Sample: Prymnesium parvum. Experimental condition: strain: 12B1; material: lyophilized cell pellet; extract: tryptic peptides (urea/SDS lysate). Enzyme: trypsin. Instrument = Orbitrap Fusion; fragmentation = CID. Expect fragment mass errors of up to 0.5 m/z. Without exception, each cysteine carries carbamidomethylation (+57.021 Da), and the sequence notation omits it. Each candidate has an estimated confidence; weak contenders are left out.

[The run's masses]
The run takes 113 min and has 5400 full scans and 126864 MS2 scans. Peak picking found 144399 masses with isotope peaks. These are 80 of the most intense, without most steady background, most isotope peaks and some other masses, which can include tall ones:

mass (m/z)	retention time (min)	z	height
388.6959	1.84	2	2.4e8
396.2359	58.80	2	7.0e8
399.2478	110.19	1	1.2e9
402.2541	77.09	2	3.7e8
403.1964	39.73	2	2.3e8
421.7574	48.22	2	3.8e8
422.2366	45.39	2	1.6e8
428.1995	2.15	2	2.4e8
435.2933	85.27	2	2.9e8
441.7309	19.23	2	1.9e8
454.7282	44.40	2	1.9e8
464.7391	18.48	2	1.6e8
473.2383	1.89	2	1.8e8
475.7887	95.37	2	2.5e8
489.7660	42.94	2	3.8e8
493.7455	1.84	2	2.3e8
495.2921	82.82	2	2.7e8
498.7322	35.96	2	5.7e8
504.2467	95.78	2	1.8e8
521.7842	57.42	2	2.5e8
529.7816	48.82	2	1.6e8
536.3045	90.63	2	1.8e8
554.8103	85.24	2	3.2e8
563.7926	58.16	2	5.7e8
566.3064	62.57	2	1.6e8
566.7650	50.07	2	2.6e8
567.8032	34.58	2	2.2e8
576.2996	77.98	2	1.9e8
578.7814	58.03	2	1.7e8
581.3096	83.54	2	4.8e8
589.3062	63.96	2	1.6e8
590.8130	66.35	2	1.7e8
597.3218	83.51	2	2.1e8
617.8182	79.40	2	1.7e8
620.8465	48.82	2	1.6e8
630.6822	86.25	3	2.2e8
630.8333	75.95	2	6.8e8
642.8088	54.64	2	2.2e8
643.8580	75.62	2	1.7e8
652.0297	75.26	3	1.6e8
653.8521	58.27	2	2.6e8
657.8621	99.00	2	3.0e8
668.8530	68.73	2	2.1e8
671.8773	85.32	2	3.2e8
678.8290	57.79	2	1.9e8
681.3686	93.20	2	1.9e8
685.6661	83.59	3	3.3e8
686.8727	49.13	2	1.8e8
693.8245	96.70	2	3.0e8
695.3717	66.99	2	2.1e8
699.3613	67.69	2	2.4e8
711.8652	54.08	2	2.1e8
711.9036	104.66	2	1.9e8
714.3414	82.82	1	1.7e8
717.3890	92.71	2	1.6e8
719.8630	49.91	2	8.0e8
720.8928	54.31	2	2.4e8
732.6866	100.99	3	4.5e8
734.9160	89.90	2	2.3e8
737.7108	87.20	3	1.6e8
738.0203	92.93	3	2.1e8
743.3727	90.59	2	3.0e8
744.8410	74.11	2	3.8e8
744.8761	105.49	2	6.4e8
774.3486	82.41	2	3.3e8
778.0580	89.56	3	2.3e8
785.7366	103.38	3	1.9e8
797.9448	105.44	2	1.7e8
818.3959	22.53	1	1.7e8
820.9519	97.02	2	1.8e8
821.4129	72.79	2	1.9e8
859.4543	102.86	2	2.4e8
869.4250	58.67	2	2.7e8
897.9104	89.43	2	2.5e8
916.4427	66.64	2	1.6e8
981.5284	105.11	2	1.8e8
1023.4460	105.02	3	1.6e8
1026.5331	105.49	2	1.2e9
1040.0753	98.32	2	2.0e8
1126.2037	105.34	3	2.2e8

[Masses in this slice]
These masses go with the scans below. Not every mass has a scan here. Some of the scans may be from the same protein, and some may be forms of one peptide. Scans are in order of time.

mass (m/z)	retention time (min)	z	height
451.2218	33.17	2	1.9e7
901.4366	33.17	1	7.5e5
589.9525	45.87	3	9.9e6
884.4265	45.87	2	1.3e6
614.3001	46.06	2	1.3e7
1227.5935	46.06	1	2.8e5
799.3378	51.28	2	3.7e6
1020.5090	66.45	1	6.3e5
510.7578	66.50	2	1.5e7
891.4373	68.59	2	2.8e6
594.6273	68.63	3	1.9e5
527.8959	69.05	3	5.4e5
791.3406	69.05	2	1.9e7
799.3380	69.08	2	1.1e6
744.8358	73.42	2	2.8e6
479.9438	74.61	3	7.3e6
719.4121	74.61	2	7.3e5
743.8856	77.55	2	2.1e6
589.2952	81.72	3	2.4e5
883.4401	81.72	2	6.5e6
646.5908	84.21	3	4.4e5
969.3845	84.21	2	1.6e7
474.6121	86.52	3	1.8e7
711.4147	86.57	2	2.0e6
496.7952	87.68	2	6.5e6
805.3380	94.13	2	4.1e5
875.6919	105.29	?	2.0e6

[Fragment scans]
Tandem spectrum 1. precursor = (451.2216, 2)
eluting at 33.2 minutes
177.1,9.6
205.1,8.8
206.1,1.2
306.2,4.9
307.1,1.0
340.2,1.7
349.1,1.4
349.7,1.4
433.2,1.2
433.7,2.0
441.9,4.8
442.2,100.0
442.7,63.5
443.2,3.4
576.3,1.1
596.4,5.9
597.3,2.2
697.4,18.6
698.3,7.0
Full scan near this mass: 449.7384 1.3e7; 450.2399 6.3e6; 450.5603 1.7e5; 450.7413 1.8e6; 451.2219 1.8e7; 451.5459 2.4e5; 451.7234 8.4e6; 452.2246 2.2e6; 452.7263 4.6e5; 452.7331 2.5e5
Plausible peptides:
1) GFTGTYGAK: probable
Protein: Enoyl reductase (ER) domain-containing protein (AB1Y20_020016, A0AB34JWU6)
Explained peaks:
596.4 y(6)
697.4 y(7)
205.1 b(2)
306.2 b(3)
177.1 a(2)
442.2 precursor-H2O^2
597.3 y(6)+i
698.3 y(7)+i

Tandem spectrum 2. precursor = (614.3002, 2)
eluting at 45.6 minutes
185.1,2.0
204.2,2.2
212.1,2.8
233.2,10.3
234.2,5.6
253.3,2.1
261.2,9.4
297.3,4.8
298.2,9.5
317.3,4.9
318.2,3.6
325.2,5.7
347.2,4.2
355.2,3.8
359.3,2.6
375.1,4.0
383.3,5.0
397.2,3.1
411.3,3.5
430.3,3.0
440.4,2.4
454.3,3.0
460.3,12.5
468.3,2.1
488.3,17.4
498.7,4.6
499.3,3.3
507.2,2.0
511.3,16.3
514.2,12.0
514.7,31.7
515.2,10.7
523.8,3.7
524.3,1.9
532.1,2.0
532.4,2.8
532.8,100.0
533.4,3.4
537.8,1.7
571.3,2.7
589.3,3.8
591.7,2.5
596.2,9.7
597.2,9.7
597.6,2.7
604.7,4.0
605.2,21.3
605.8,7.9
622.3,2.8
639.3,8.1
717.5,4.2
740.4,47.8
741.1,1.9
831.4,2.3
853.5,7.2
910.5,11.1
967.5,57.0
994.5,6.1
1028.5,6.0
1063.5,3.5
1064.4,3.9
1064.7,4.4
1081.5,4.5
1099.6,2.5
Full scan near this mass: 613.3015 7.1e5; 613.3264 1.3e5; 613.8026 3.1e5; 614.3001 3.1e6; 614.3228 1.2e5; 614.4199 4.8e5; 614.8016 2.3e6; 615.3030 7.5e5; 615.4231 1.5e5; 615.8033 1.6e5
Plausible peptides:
1) YPGGITQGGYSK: confident
Protein: Enoyl reductase (ER) domain-containing protein (AB1Y20_020016, A0AB34JWU6)
Explained peaks:
234.2 y(2)
397.2 y(3)
454.3 y(4)
511.3 y(5)
639.3 y(6)
740.4 y(7)
853.5 y(8)
910.5 y(9)
967.5 y(10)
532.8 y(11)^2
261.2 b(2)
318.2 b(3)
375.1 b(4)
488.3 b(5)
589.3 b(6)
717.5 b(7)
831.4 b(9)
994.5 b(10)
1081.5 b(11)
622.3 y(6)-NH3
571.3 b(6)-H2O
1063.5 b(11)-H2O
233.2 a(2)
347.2 a(4)
460.3 a(5)
605.2 precursor-H2O^2

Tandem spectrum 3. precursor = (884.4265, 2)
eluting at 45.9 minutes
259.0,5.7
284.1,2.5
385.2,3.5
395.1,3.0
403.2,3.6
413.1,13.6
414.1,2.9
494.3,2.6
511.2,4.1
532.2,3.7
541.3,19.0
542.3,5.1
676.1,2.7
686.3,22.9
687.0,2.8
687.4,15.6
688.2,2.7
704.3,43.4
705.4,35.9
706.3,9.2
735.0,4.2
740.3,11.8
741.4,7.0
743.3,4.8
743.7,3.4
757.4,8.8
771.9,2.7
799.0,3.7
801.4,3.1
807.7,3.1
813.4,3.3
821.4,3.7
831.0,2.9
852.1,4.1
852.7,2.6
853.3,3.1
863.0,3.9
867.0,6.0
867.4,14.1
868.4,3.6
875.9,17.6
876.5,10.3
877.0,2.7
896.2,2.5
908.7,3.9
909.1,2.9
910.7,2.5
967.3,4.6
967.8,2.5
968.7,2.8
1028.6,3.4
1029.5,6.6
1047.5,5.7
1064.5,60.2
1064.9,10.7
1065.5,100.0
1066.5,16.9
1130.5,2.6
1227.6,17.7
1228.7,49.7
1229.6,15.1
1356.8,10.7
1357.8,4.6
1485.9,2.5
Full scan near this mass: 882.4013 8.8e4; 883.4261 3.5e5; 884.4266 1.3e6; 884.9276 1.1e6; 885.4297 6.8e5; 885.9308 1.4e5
Against scan 2, the neutral mass is about 540.25 Da heavier. Shared peaks include that scan's y(5) and y(7). Shifted by that mass: that scan's b(2) to 801.4 (b(7) here), b(5) to 1028.6 (b(10) here).
Plausible peptides:
1) GPEEKYPGGITQGGYSK: confident
Protein: Enoyl reductase (ER) domain-containing protein (AB1Y20_020016, A0AB34JWU6)
Explained peaks:
511.2 y(5)
740.3 y(7)
1064.5 y(11)
1227.6 y(12)
284.1 b(3)
413.1 b(4)
541.3 b(5)
704.3 b(6)
801.4 b(7)
1028.6 b(10)
494.3 y(5)-NH3
1047.5 y(11)-NH3
395.1 b(4)-H2O
686.3 b(6)-H2O
385.2 a(4)
414.1 b(4)+i
542.3 b(5)+i
741.4 y(7)+i

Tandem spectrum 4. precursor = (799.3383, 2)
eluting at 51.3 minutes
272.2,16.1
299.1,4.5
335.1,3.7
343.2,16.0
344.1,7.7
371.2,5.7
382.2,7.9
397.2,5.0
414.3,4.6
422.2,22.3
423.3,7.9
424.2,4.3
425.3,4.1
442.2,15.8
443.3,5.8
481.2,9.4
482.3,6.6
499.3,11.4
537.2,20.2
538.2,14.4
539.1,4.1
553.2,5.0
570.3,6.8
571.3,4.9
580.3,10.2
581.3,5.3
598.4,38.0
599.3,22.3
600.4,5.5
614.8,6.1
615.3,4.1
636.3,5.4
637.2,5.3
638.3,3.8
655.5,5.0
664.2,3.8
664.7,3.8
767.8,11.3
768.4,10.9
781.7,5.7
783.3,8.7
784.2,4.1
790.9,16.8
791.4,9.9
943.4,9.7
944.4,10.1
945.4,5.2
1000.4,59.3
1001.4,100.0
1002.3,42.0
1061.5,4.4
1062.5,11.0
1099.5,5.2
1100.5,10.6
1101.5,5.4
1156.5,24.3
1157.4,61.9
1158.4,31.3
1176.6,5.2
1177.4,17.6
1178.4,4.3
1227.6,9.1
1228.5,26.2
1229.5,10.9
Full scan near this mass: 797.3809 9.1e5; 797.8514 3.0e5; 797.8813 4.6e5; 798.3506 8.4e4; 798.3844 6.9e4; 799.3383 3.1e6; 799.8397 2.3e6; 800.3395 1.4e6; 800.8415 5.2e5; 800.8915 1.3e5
Plausible peptides:
1) VGDVAGVGCM[Oxidation]VDSCR: confident
Protein: Enoyl reductase (ER) domain-containing protein (AB1Y20_020016, A0AB34JWU6)
Explained peaks:
335.1 y(2)
422.2 y(3)
537.2 y(4)
636.3 y(5)
783.3 y(6)
943.4 y(7)
1000.4 y(8)
1099.5 y(9)
1156.5 y(10)
1227.6 y(11)
272.2 b(3)
371.2 b(4)
442.2 b(5)
499.3 b(6)
598.4 b(7)
655.5 b(8)
1061.5 b(11)
1176.6 b(12)
481.2 b(6)-H2O
580.3 b(7)-H2O
944.4 b(10)-H2O
343.2 a(4)
414.3 a(5)
423.3 y(3)+i
443.3 b(5)+i
784.2 y(6)+i

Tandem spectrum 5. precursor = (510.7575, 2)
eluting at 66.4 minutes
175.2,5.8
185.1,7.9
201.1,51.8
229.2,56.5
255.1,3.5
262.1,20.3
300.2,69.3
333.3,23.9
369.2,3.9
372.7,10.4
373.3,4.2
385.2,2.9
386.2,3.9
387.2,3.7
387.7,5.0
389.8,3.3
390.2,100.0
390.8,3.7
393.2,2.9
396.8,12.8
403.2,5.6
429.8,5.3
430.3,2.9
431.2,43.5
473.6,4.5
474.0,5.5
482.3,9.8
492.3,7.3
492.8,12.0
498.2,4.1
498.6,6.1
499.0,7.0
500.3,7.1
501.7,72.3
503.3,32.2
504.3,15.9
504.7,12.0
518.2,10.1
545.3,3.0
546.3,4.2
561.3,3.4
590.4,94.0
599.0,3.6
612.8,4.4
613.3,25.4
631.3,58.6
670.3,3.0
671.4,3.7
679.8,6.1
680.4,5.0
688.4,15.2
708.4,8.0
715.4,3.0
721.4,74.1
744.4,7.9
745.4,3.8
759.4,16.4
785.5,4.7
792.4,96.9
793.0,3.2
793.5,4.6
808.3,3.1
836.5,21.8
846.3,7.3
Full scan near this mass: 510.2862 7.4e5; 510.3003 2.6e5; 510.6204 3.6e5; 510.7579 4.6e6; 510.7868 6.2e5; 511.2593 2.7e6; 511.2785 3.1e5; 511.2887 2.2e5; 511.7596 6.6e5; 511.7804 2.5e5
Plausible peptides:
1) DLAMSLGASR: confident
Protein: Enoyl reductase (ER) domain-containing protein (AB1Y20_020016, A0AB34JWU6)
Explained peaks:
175.2 y(1)
262.1 y(2)
333.3 y(3)
390.2 y(4)
503.3 y(5)
590.4 y(6)
721.4 y(7)
792.4 y(8)
396.8 y(8)^2
229.2 b(2)
300.2 b(3)
431.2 b(4)
518.2 b(5)
631.3 b(6)
688.4 b(7)
759.4 b(8)
373.3 y(4)-NH3
500.3 b(5)-H2O
613.3 b(6)-H2O
670.3 b(7)-H2O
201.1 a(2)
403.2 a(4)
501.7 precursor-H2O^2

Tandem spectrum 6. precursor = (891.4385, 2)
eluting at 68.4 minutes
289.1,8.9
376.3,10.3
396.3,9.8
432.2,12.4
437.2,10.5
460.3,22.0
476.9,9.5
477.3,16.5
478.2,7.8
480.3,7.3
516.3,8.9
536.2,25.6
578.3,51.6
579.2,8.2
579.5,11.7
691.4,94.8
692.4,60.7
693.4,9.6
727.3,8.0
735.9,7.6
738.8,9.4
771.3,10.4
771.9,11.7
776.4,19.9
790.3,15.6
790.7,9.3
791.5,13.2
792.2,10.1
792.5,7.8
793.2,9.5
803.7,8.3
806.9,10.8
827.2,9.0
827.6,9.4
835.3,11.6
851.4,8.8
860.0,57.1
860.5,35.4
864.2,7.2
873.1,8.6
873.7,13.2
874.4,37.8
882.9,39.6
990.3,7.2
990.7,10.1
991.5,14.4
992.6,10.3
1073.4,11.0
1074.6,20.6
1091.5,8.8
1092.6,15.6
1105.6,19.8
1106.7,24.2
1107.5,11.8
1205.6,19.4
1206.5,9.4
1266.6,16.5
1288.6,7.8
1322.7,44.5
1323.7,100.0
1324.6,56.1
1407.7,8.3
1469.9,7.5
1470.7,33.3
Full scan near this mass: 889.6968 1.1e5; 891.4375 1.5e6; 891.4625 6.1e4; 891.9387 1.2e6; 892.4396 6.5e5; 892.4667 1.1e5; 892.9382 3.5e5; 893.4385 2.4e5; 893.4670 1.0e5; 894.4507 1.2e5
Plausible peptides:
1) IGAAM[Oxidation]GCDVTVLTTSAAK: confident
Protein: Enoyl reductase (ER) domain-containing protein (AB1Y20_020016, A0AB34JWU6)
Explained peaks:
289.1 y(3)
376.3 y(4)
477.3 y(5)
578.3 y(6)
691.4 y(7)
990.7 y(10)
1105.6 y(11)
1322.7 y(13)
1469.9 y(14)
1091.5 b(11)
1073.4 b(11)-H2O
1288.6 b(13)-NH3
432.2 a(5)
460.3 b(5) or y(5)-NH3
579.2 y(6)+i

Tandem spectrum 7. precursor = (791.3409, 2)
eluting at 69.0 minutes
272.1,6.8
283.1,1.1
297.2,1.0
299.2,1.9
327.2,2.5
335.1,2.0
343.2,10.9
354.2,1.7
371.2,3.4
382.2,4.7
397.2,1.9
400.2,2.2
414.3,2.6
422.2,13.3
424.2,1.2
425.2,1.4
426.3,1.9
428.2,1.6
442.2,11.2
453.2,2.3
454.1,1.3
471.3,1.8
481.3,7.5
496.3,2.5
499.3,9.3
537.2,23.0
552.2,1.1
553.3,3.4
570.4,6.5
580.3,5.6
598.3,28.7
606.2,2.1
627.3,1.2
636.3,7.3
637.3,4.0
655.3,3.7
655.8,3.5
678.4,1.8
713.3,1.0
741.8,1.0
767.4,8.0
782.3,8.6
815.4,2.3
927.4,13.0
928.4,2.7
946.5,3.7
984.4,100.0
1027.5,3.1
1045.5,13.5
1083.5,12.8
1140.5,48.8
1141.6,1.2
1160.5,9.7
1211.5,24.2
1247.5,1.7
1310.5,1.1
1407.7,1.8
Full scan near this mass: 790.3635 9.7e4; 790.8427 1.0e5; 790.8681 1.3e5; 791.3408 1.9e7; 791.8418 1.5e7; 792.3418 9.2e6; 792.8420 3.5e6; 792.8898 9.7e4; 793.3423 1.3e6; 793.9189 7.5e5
Compared with scan 4, this peptide measures about 15.99 Da lighter. Recurring here: that scan's b(5), b(6), b(7), b(8), y(2), y(3), y(4) and y(5). Shifted by that mass: that scan's b(11) to 1045.5, b(12) to 1160.5, y(6) to 767.4, y(7) to 927.4, y(8) to 984.4.
Plausible peptides:
1) VGDVAGVGCMVDSCR: confident
Protein: Enoyl reductase (ER) domain-containing protein (AB1Y20_020016, A0AB34JWU6)
Explained peaks:
335.1 y(2)
422.2 y(3)
537.2 y(4)
636.3 y(5)
767.4 y(6)
927.4 y(7)
984.4 y(8)
1083.5 y(9)
1140.5 y(10)
1211.5 y(11)
606.2 y(11)^2
655.8 y(12)^2
272.1 b(3)
371.2 b(4)
442.2 b(5)
499.3 b(6)
598.3 b(7)
655.3 b(8)
815.4 b(9)
946.5 b(10)
1045.5 b(11)
1160.5 b(12)
1247.5 b(13)
424.2 b(5)-H2O
481.3 b(6)-H2O
580.3 b(7)-H2O
1027.5 b(11)-H2O
343.2 a(4)
414.3 a(5)
570.4 a(7)
782.3 precursor-H2O^2
1141.6 y(10)+i

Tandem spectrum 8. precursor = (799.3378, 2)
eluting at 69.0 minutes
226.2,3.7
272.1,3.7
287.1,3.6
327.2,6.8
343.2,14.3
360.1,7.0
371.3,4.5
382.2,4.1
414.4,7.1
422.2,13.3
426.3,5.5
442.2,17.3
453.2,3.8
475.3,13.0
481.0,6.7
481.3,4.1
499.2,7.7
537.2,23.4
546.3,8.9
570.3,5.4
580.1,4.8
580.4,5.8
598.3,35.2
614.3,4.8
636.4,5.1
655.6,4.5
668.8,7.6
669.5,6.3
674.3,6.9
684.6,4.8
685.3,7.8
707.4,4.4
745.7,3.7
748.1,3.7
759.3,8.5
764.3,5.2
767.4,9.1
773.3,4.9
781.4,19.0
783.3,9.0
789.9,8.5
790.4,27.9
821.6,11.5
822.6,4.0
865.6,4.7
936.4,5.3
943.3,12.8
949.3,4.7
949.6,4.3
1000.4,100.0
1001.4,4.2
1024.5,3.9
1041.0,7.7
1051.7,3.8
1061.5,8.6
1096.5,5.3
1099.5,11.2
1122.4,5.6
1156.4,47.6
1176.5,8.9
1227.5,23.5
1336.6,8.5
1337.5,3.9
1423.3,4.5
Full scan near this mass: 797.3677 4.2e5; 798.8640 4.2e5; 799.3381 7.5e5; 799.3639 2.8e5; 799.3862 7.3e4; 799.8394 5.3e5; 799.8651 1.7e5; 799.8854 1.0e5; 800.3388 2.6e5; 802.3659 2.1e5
Same precursor as scan 4, but 18 min later. Shared peaks include that scan's y(3), y(4), y(6), y(7), y(8), y(9), y(10) and y(11).
Plausible peptides:
1) VGDVAGVGCM[Oxidation]VDSCR: confident
Protein: Enoyl reductase (ER) domain-containing protein (AB1Y20_020016, A0AB34JWU6)
Explained peaks:
422.2 y(3)
537.2 y(4)
783.3 y(6)
943.3 y(7)
1000.4 y(8)
1099.5 y(9)
1156.4 y(10)
1227.5 y(11)
614.3 y(11)^2
272.1 b(3)
371.3 b(4)
442.2 b(5)
499.2 b(6)
598.3 b(7)
1061.5 b(11)
1176.5 b(12)
481.3 b(6)-H2O
580.4 b(7)-H2O
343.2 a(4)
790.4 precursor-H2O^2
1001.4 y(8)+i

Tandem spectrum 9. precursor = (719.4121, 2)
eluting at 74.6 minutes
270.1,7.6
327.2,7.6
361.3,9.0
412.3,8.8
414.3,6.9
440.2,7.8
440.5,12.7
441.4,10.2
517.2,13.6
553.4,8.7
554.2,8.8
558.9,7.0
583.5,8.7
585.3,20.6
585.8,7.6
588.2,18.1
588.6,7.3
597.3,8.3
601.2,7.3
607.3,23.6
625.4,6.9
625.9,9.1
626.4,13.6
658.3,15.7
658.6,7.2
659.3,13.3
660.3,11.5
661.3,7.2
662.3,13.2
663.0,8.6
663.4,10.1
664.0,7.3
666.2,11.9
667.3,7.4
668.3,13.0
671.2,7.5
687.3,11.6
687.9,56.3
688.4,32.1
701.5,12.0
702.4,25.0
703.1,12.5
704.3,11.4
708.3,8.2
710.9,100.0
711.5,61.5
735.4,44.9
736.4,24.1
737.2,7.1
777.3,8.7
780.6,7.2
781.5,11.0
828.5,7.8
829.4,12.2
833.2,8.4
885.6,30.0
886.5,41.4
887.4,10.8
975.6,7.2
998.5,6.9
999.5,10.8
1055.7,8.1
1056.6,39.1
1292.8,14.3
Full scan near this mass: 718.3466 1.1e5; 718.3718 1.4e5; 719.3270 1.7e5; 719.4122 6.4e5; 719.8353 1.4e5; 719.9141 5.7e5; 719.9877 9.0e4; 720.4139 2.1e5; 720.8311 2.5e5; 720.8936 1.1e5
Plausible peptides:
1) IGVIGLGGLGHM[Oxidation]AVK: confident
Protein: Enoyl reductase (ER) domain-containing protein (AB1Y20_020016, A0AB34JWU6)
Explained peaks:
601.2 y(5)
658.3 y(6)
828.5 y(8)
885.6 y(9)
998.5 y(10)
1055.7 y(11)
663.0 y(14)^2
270.1 b(3)
440.5 b(5)
553.4 b(6)
780.6 b(9)
583.5 y(5)-H2O
412.3 a(5)

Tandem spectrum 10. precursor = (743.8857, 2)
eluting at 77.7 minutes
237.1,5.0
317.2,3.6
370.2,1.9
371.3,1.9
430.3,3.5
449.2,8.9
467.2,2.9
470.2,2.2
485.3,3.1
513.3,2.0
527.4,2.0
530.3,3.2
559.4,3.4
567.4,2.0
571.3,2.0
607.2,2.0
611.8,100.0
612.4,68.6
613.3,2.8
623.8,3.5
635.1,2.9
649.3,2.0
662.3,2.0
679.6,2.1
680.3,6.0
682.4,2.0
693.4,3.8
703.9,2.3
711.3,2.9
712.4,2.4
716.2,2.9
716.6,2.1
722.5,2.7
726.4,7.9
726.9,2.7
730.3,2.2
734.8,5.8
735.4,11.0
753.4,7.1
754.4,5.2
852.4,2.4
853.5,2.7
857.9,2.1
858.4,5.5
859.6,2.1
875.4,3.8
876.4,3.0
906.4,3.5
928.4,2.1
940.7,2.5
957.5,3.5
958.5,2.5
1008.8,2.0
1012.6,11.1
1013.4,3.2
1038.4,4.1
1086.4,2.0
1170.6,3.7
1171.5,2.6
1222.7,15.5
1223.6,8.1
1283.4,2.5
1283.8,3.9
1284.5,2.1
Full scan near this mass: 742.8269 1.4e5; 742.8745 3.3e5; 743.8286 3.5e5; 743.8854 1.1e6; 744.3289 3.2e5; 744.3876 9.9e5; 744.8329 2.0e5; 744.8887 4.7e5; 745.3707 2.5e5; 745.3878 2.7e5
Plausible peptides:
1) TYPLCVGHEILGK: confident
Protein: Enoyl reductase (ER) domain-containing protein (AB1Y20_020016, A0AB34JWU6)
Explained peaks:
317.2 y(3)
430.3 y(4)
559.4 y(5)
753.4 y(7)
1012.6 y(9)
1222.7 y(11)
611.8 y(11)^2
693.4 y(12)^2
928.4 b(8)
1170.6 b(10)
1283.8 b(11)
237.1 a(2)
1013.4 y(9)+i
1171.5 b(10)+i
1223.6 y(11)+i

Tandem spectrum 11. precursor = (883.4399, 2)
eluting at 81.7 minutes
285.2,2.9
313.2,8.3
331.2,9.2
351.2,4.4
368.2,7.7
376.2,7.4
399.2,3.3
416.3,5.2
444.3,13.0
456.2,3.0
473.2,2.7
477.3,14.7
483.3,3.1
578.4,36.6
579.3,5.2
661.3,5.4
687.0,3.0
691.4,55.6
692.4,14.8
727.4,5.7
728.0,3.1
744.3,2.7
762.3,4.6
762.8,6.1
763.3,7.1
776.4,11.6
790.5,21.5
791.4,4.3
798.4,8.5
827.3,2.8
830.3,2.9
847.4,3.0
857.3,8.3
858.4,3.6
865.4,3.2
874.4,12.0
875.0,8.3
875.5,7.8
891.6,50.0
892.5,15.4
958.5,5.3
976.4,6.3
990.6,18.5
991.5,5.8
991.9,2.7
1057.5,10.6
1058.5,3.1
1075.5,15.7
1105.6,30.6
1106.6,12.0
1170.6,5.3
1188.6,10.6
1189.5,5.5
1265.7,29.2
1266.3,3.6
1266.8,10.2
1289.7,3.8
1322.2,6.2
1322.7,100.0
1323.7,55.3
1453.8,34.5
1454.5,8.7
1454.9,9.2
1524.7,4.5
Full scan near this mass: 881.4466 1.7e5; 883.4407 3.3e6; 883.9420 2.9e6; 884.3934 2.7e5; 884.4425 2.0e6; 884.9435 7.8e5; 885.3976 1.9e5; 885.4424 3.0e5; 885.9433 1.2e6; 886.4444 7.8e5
Compared with scan 6, the neutral mass is about 16.00 Da lighter. The peaks in common include that scan's y(4), y(5), y(6), y(7), y(10), y(11) and y(13). Moved by the same mass: scan 6's b(11) to 1075.5, y(14) to 1453.8.
Plausible peptides:
1) IGAAMGCDVTVLTTSAAK: confident
Protein: Enoyl reductase (ER) domain-containing protein (AB1Y20_020016, A0AB34JWU6)
Explained peaks:
376.2 y(4)
477.3 y(5)
578.4 y(6)
691.4 y(7)
790.5 y(8)
891.6 y(9)
990.6 y(10)
1105.6 y(11)
1265.7 y(12)
1322.7 y(13)
1453.8 y(14)
727.4 y(14)^2
1524.7 y(15)
762.8 y(15)^2
798.4 y(16)^2
313.2 b(4)
444.3 b(5)
661.3 b(7)
776.4 b(8)
976.4 b(10)
1075.5 b(11)
1188.6 b(12)
1289.7 b(13)
483.3 b(6)-H2O
857.3 b(9)-H2O
958.5 b(10)-H2O
1057.5 b(11)-H2O
1170.6 b(12)-H2O
285.2 a(4)
416.3 a(5)
473.2 a(6)
847.4 a(9)
874.4 precursor-H2O^2
579.3 y(6)+i
692.4 y(7)+i
791.4 y(8)+i
858.4 b(9)-H2O+i
892.5 y(9)+i
991.5 y(10)+i
1106.6 y(11)+i
1189.5 b(12)+i
1323.7 y(13)+i

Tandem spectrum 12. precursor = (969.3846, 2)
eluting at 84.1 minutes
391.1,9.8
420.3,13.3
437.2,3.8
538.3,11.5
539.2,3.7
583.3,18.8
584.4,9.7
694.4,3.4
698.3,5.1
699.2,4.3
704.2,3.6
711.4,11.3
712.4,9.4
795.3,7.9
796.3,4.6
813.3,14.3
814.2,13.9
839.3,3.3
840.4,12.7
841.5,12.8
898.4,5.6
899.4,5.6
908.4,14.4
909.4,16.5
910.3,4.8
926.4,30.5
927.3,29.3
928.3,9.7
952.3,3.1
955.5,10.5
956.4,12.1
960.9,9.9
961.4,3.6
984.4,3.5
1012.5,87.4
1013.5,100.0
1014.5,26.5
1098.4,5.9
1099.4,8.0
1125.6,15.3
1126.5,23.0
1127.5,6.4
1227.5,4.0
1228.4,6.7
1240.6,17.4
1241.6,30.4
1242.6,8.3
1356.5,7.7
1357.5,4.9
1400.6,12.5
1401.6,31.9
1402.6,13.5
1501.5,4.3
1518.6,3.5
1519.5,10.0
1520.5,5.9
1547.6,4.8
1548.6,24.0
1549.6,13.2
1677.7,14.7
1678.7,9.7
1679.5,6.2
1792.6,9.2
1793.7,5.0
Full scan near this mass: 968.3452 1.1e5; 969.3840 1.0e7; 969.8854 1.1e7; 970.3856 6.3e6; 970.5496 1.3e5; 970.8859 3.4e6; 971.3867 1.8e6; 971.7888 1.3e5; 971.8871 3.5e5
Plausible peptides:
1) TCEFCDIGDEQYCLK: confident
Protein: Enoyl reductase (ER) domain-containing protein (AB1Y20_020016, A0AB34JWU6)
Explained peaks:
420.3 y(3)
583.3 y(4)
711.4 y(5)
840.4 y(6)
955.5 y(7)
1012.5 y(8)
1125.6 y(9)
1240.6 y(10)
1400.6 y(11)
1547.6 y(12)
391.1 b(3)
538.3 b(4)
698.3 b(5)
813.3 b(6)
926.4 b(7)
1098.4 b(9)
1227.5 b(10)
1518.6 b(12)
694.4 y(5)-NH3
795.3 b(6)-H2O
908.4 b(7)-H2O
1501.5 b(12)-NH3
898.4 a(7)
539.2 b(4)+i
584.4 y(4)+i

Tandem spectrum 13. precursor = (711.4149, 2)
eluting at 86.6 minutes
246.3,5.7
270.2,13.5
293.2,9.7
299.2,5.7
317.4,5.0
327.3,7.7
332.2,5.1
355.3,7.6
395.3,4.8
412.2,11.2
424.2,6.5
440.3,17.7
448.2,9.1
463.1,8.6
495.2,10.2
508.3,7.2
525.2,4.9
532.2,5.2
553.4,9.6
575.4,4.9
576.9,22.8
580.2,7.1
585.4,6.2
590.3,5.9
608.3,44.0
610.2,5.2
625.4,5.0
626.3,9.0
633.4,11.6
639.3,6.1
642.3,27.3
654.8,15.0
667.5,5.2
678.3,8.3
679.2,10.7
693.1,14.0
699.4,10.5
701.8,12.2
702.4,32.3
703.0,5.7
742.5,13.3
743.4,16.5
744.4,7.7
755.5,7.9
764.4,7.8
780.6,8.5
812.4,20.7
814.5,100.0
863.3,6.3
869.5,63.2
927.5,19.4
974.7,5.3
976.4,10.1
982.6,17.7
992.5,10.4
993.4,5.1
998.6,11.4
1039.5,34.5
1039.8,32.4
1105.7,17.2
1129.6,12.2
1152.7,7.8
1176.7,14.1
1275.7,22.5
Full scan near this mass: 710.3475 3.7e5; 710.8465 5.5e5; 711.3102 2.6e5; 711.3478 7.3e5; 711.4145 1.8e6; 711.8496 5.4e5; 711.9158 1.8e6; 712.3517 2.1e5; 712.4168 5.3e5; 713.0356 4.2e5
Relative to scan 9, the neutral mass is about 15.99 Da lighter. The peaks in common include scan 9's b(3), b(5), b(6) and b(9). Shifted by that mass: that scan's y(5) to 585.4, y(6) to 642.3, y(8) to 812.4, y(9) to 869.5, y(10) to 982.6.
Plausible peptides:
1) IGVIGLGGLGHMAVK: confident
Protein: Enoyl reductase (ER) domain-containing protein (AB1Y20_020016, A0AB34JWU6)
Explained peaks:
246.3 y(2)
317.4 y(3)
448.2 y(4)
585.4 y(5)
642.3 y(6)
755.5 y(7)
812.4 y(8)
869.5 y(9)
982.6 y(10)
1039.5 y(11)
1152.7 y(12)
576.9 y(12)^2
654.8 y(14)^2
270.2 b(3)
440.3 b(5)
553.4 b(6)
667.5 b(8)
780.6 b(9)
974.7 b(11)
1105.7 b(12)
1176.7 b(13)
1275.7 b(14)
299.2 y(3)-H2O
625.4 y(6)-NH3
355.3 a(4)
412.2 a(5)
702.4 precursor-H2O^2

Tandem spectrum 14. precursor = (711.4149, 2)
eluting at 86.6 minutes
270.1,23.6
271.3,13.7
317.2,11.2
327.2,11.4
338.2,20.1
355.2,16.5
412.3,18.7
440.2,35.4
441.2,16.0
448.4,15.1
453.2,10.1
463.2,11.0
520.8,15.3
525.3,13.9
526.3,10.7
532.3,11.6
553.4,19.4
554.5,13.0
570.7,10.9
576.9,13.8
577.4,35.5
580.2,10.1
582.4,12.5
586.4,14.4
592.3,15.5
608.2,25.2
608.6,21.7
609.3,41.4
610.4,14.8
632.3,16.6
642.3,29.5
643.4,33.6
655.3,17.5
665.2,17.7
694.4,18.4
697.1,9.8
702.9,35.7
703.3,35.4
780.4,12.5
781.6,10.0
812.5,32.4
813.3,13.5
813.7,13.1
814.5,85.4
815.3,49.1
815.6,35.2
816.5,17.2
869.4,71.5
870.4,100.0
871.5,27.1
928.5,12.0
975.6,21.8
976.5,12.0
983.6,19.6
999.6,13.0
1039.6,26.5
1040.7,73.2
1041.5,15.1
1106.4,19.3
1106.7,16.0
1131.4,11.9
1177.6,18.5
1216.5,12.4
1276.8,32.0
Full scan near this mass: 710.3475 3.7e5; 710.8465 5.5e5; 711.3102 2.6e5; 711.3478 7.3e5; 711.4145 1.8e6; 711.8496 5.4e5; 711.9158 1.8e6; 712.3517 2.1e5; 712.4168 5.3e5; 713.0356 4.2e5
The same precursor as scan 13 and at about the same time. The peaks in common include that scan's b(9), y(3), y(4), y(6), y(8), y(9), y(11) and y(12)^2.
Plausible peptides:
1) IGVIGLGGLGHMAVK: confident
Protein: Enoyl reductase (ER) domain-containing protein (AB1Y20_020016, A0AB34JWU6)
Explained peaks:
317.2 y(3)
448.4 y(4)
642.3 y(6)
812.5 y(8)
869.4 y(9)
1039.6 y(11)
576.9 y(12)^2
270.1 b(3)
440.2 b(5)
553.4 b(6)
780.4 b(9)
592.3 b(7)-H2O
355.2 a(4)
412.3 a(5)
525.3 a(6)
582.4 a(7)
702.9 precursor-H2O^2
703.3 precursor-NH3^2
813.3 y(8)+i

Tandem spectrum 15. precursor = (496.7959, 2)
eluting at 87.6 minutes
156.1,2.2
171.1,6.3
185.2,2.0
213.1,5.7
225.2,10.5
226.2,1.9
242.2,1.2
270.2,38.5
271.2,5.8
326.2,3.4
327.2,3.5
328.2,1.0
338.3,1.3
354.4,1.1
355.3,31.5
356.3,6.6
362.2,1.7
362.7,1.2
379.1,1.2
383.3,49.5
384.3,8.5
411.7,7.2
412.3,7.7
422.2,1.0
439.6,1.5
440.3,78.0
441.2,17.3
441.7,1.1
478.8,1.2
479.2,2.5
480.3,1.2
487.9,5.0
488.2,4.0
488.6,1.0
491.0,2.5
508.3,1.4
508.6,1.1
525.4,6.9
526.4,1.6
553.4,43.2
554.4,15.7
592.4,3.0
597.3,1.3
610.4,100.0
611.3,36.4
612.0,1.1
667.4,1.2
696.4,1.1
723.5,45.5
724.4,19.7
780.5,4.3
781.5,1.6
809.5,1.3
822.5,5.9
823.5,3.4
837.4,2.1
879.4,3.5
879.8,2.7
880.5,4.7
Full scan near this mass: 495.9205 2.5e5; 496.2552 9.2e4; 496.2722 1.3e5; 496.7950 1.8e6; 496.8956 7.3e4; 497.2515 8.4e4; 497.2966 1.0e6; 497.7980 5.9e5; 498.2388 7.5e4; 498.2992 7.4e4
Compared with scan 13, the neutral mass is about 429.24 Da lighter. Recurring here: scan 13's b(3) and b(9). Moved by the same mass: that scan's y(5) to 156.1 (y(1) here), y(6) to 213.1 (y(2) here), y(7) to 326.2 (y(3) here), y(9) to 440.3 (y(5) here), y(11) to 610.4 (y(7) here).
Plausible peptides:
1) IGVIGLGGLGH: confident
Protein: Enoyl reductase (ER) domain-containing protein (AB1Y20_020016, A0AB34JWU6)
Explained peaks:
156.1 y(1)
213.1 y(2)
326.2 y(3)
440.3 y(5)
610.4 y(7)
723.5 y(8)
822.5 y(9)
411.7 y(9)^2
879.4 y(10)
171.1 b(2)
270.2 b(3)
780.5 b(9)
837.4 b(10)
592.4 b(7)-H2O
355.3 a(4)
525.4 a(6)
383.3 y(4) or b(4)
553.4 y(6) or b(6)
487.9 precursor-H2O^2
441.2 y(5)+i
611.3 y(7)+i
724.4 y(8)+i
781.5 b(9)+i
823.5 y(9)+i

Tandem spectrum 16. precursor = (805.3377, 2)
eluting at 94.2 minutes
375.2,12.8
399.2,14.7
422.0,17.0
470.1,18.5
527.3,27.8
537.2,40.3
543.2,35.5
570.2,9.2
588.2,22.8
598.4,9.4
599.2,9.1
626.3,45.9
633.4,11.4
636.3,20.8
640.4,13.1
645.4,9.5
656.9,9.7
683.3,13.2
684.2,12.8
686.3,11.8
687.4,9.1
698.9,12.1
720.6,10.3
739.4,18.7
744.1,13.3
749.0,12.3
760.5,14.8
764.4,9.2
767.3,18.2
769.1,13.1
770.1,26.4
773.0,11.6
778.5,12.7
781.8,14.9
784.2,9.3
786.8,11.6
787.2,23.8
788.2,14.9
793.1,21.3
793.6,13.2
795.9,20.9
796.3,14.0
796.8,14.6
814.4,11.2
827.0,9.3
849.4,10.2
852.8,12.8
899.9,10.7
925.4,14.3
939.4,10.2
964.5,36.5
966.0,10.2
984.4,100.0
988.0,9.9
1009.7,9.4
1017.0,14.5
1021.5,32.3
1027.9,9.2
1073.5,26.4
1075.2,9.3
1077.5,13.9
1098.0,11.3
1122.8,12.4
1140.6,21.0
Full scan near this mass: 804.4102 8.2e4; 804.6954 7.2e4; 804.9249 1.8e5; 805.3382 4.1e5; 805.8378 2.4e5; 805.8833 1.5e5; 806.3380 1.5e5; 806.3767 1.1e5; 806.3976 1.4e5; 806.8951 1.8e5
Against scan 7, the neutral mass is about 27.99 Da heavier. Recurring here: that scan's y(4), y(5), y(6), y(8) and y(10). Moved by the same mass: scan 7's b(4) to 399.2, b(5) to 470.1, b(6) to 527.3, b(7) to 626.3, b(8) to 683.3.
Plausible peptides:
1) [Formyl]-VGDVAGVGCMVDSCR: probable
Protein: Enoyl reductase (ER) domain-containing protein (AB1Y20_020016, A0AB34JWU6)
Explained peaks:
537.2 y(4)
636.3 y(5)
767.3 y(6)
984.4 y(8)
1140.6 y(10)
399.2 b(4)
470.1 b(5)
527.3 b(6)
626.3 b(7)
683.3 b(8)
1073.5 b(11)
796.3 precursor-H2O^2

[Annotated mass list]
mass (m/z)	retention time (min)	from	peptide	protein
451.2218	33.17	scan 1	GFTGTYGAK	Enoyl reductase (ER) domain-containing protein (A0AB34JWU6)
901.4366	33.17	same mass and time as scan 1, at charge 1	GFTGTYGAK	Enoyl reductase (ER) domain-containing protein (A0AB34JWU6)
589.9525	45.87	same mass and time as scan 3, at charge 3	GPEEKYPGGITQGGYSK	Enoyl reductase (ER) domain-containing protein (A0AB34JWU6)
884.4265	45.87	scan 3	GPEEKYPGGITQGGYSK	Enoyl reductase (ER) domain-containing protein (A0AB34JWU6)
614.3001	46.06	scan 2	YPGGITQGGYSK	Enoyl reductase (ER) domain-containing protein (A0AB34JWU6)
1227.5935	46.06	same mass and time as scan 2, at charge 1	YPGGITQGGYSK	Enoyl reductase (ER) domain-containing protein (A0AB34JWU6)
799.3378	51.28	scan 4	VGDVAGVGCM[Oxidation]VDSCR	Enoyl reductase (ER) domain-containing protein (A0AB34JWU6)
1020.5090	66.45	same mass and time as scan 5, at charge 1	DLAMSLGASR	Enoyl reductase (ER) domain-containing protein (A0AB34JWU6)
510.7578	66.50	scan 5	DLAMSLGASR	Enoyl reductase (ER) domain-containing protein (A0AB34JWU6)
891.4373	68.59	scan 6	IGAAM[Oxidation]GCDVTVLTTSAAK	Enoyl reductase (ER) domain-containing protein (A0AB34JWU6)
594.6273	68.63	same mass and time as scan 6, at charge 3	IGAAM[Oxidation]GCDVTVLTTSAAK	Enoyl reductase (ER) domain-containing protein (A0AB34JWU6)
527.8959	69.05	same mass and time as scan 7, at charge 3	VGDVAGVGCMVDSCR	Enoyl reductase (ER) domain-containing protein (A0AB34JWU6)
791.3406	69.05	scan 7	VGDVAGVGCMVDSCR	Enoyl reductase (ER) domain-containing protein (A0AB34JWU6)
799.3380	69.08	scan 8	VGDVAGVGCM[Oxidation]VDSCR	Enoyl reductase (ER) domain-containing protein (A0AB34JWU6)
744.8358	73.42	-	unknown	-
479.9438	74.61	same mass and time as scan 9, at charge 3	IGVIGLGGLGHM[Oxidation]AVK	Enoyl reductase (ER) domain-containing protein (A0AB34JWU6)
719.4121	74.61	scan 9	IGVIGLGGLGHM[Oxidation]AVK	Enoyl reductase (ER) domain-containing protein (A0AB34JWU6)
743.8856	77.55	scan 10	TYPLCVGHEILGK	Enoyl reductase (ER) domain-containing protein (A0AB34JWU6)
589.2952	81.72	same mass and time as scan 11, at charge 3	IGAAMGCDVTVLTTSAAK	Enoyl reductase (ER) domain-containing protein (A0AB34JWU6)
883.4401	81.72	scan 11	IGAAMGCDVTVLTTSAAK	Enoyl reductase (ER) domain-containing protein (A0AB34JWU6)
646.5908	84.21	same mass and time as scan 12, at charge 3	TCEFCDIGDEQYCLK	Enoyl reductase (ER) domain-containing protein (A0AB34JWU6)
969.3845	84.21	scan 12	TCEFCDIGDEQYCLK	Enoyl reductase (ER) domain-containing protein (A0AB34JWU6)
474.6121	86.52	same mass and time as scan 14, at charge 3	IGVIGLGGLGHMAVK	Enoyl reductase (ER) domain-containing protein (A0AB34JWU6)
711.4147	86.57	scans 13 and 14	IGVIGLGGLGHMAVK	Enoyl reductase (ER) domain-containing protein (A0AB34JWU6)
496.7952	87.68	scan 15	IGVIGLGGLGH	Enoyl reductase (ER) domain-containing protein (A0AB34JWU6)
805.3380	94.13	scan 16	[Formyl]-VGDVAGVGCMVDSCR	Enoyl reductase (ER) domain-containing protein (A0AB34JWU6)
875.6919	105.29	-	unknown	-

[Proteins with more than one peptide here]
- Scans 1, 2, 3, 4, 5, 6, 7, 8, 9, 10, 11, 12, 13, 14, 15 and 16: 10 peptides of Enoyl reductase (ER) domain-containing protein (AB1Y20_020016, A0AB34JWU6). These scans cover residues 58-70, 83-138, 184-216 and 218-227 of its 357 residues.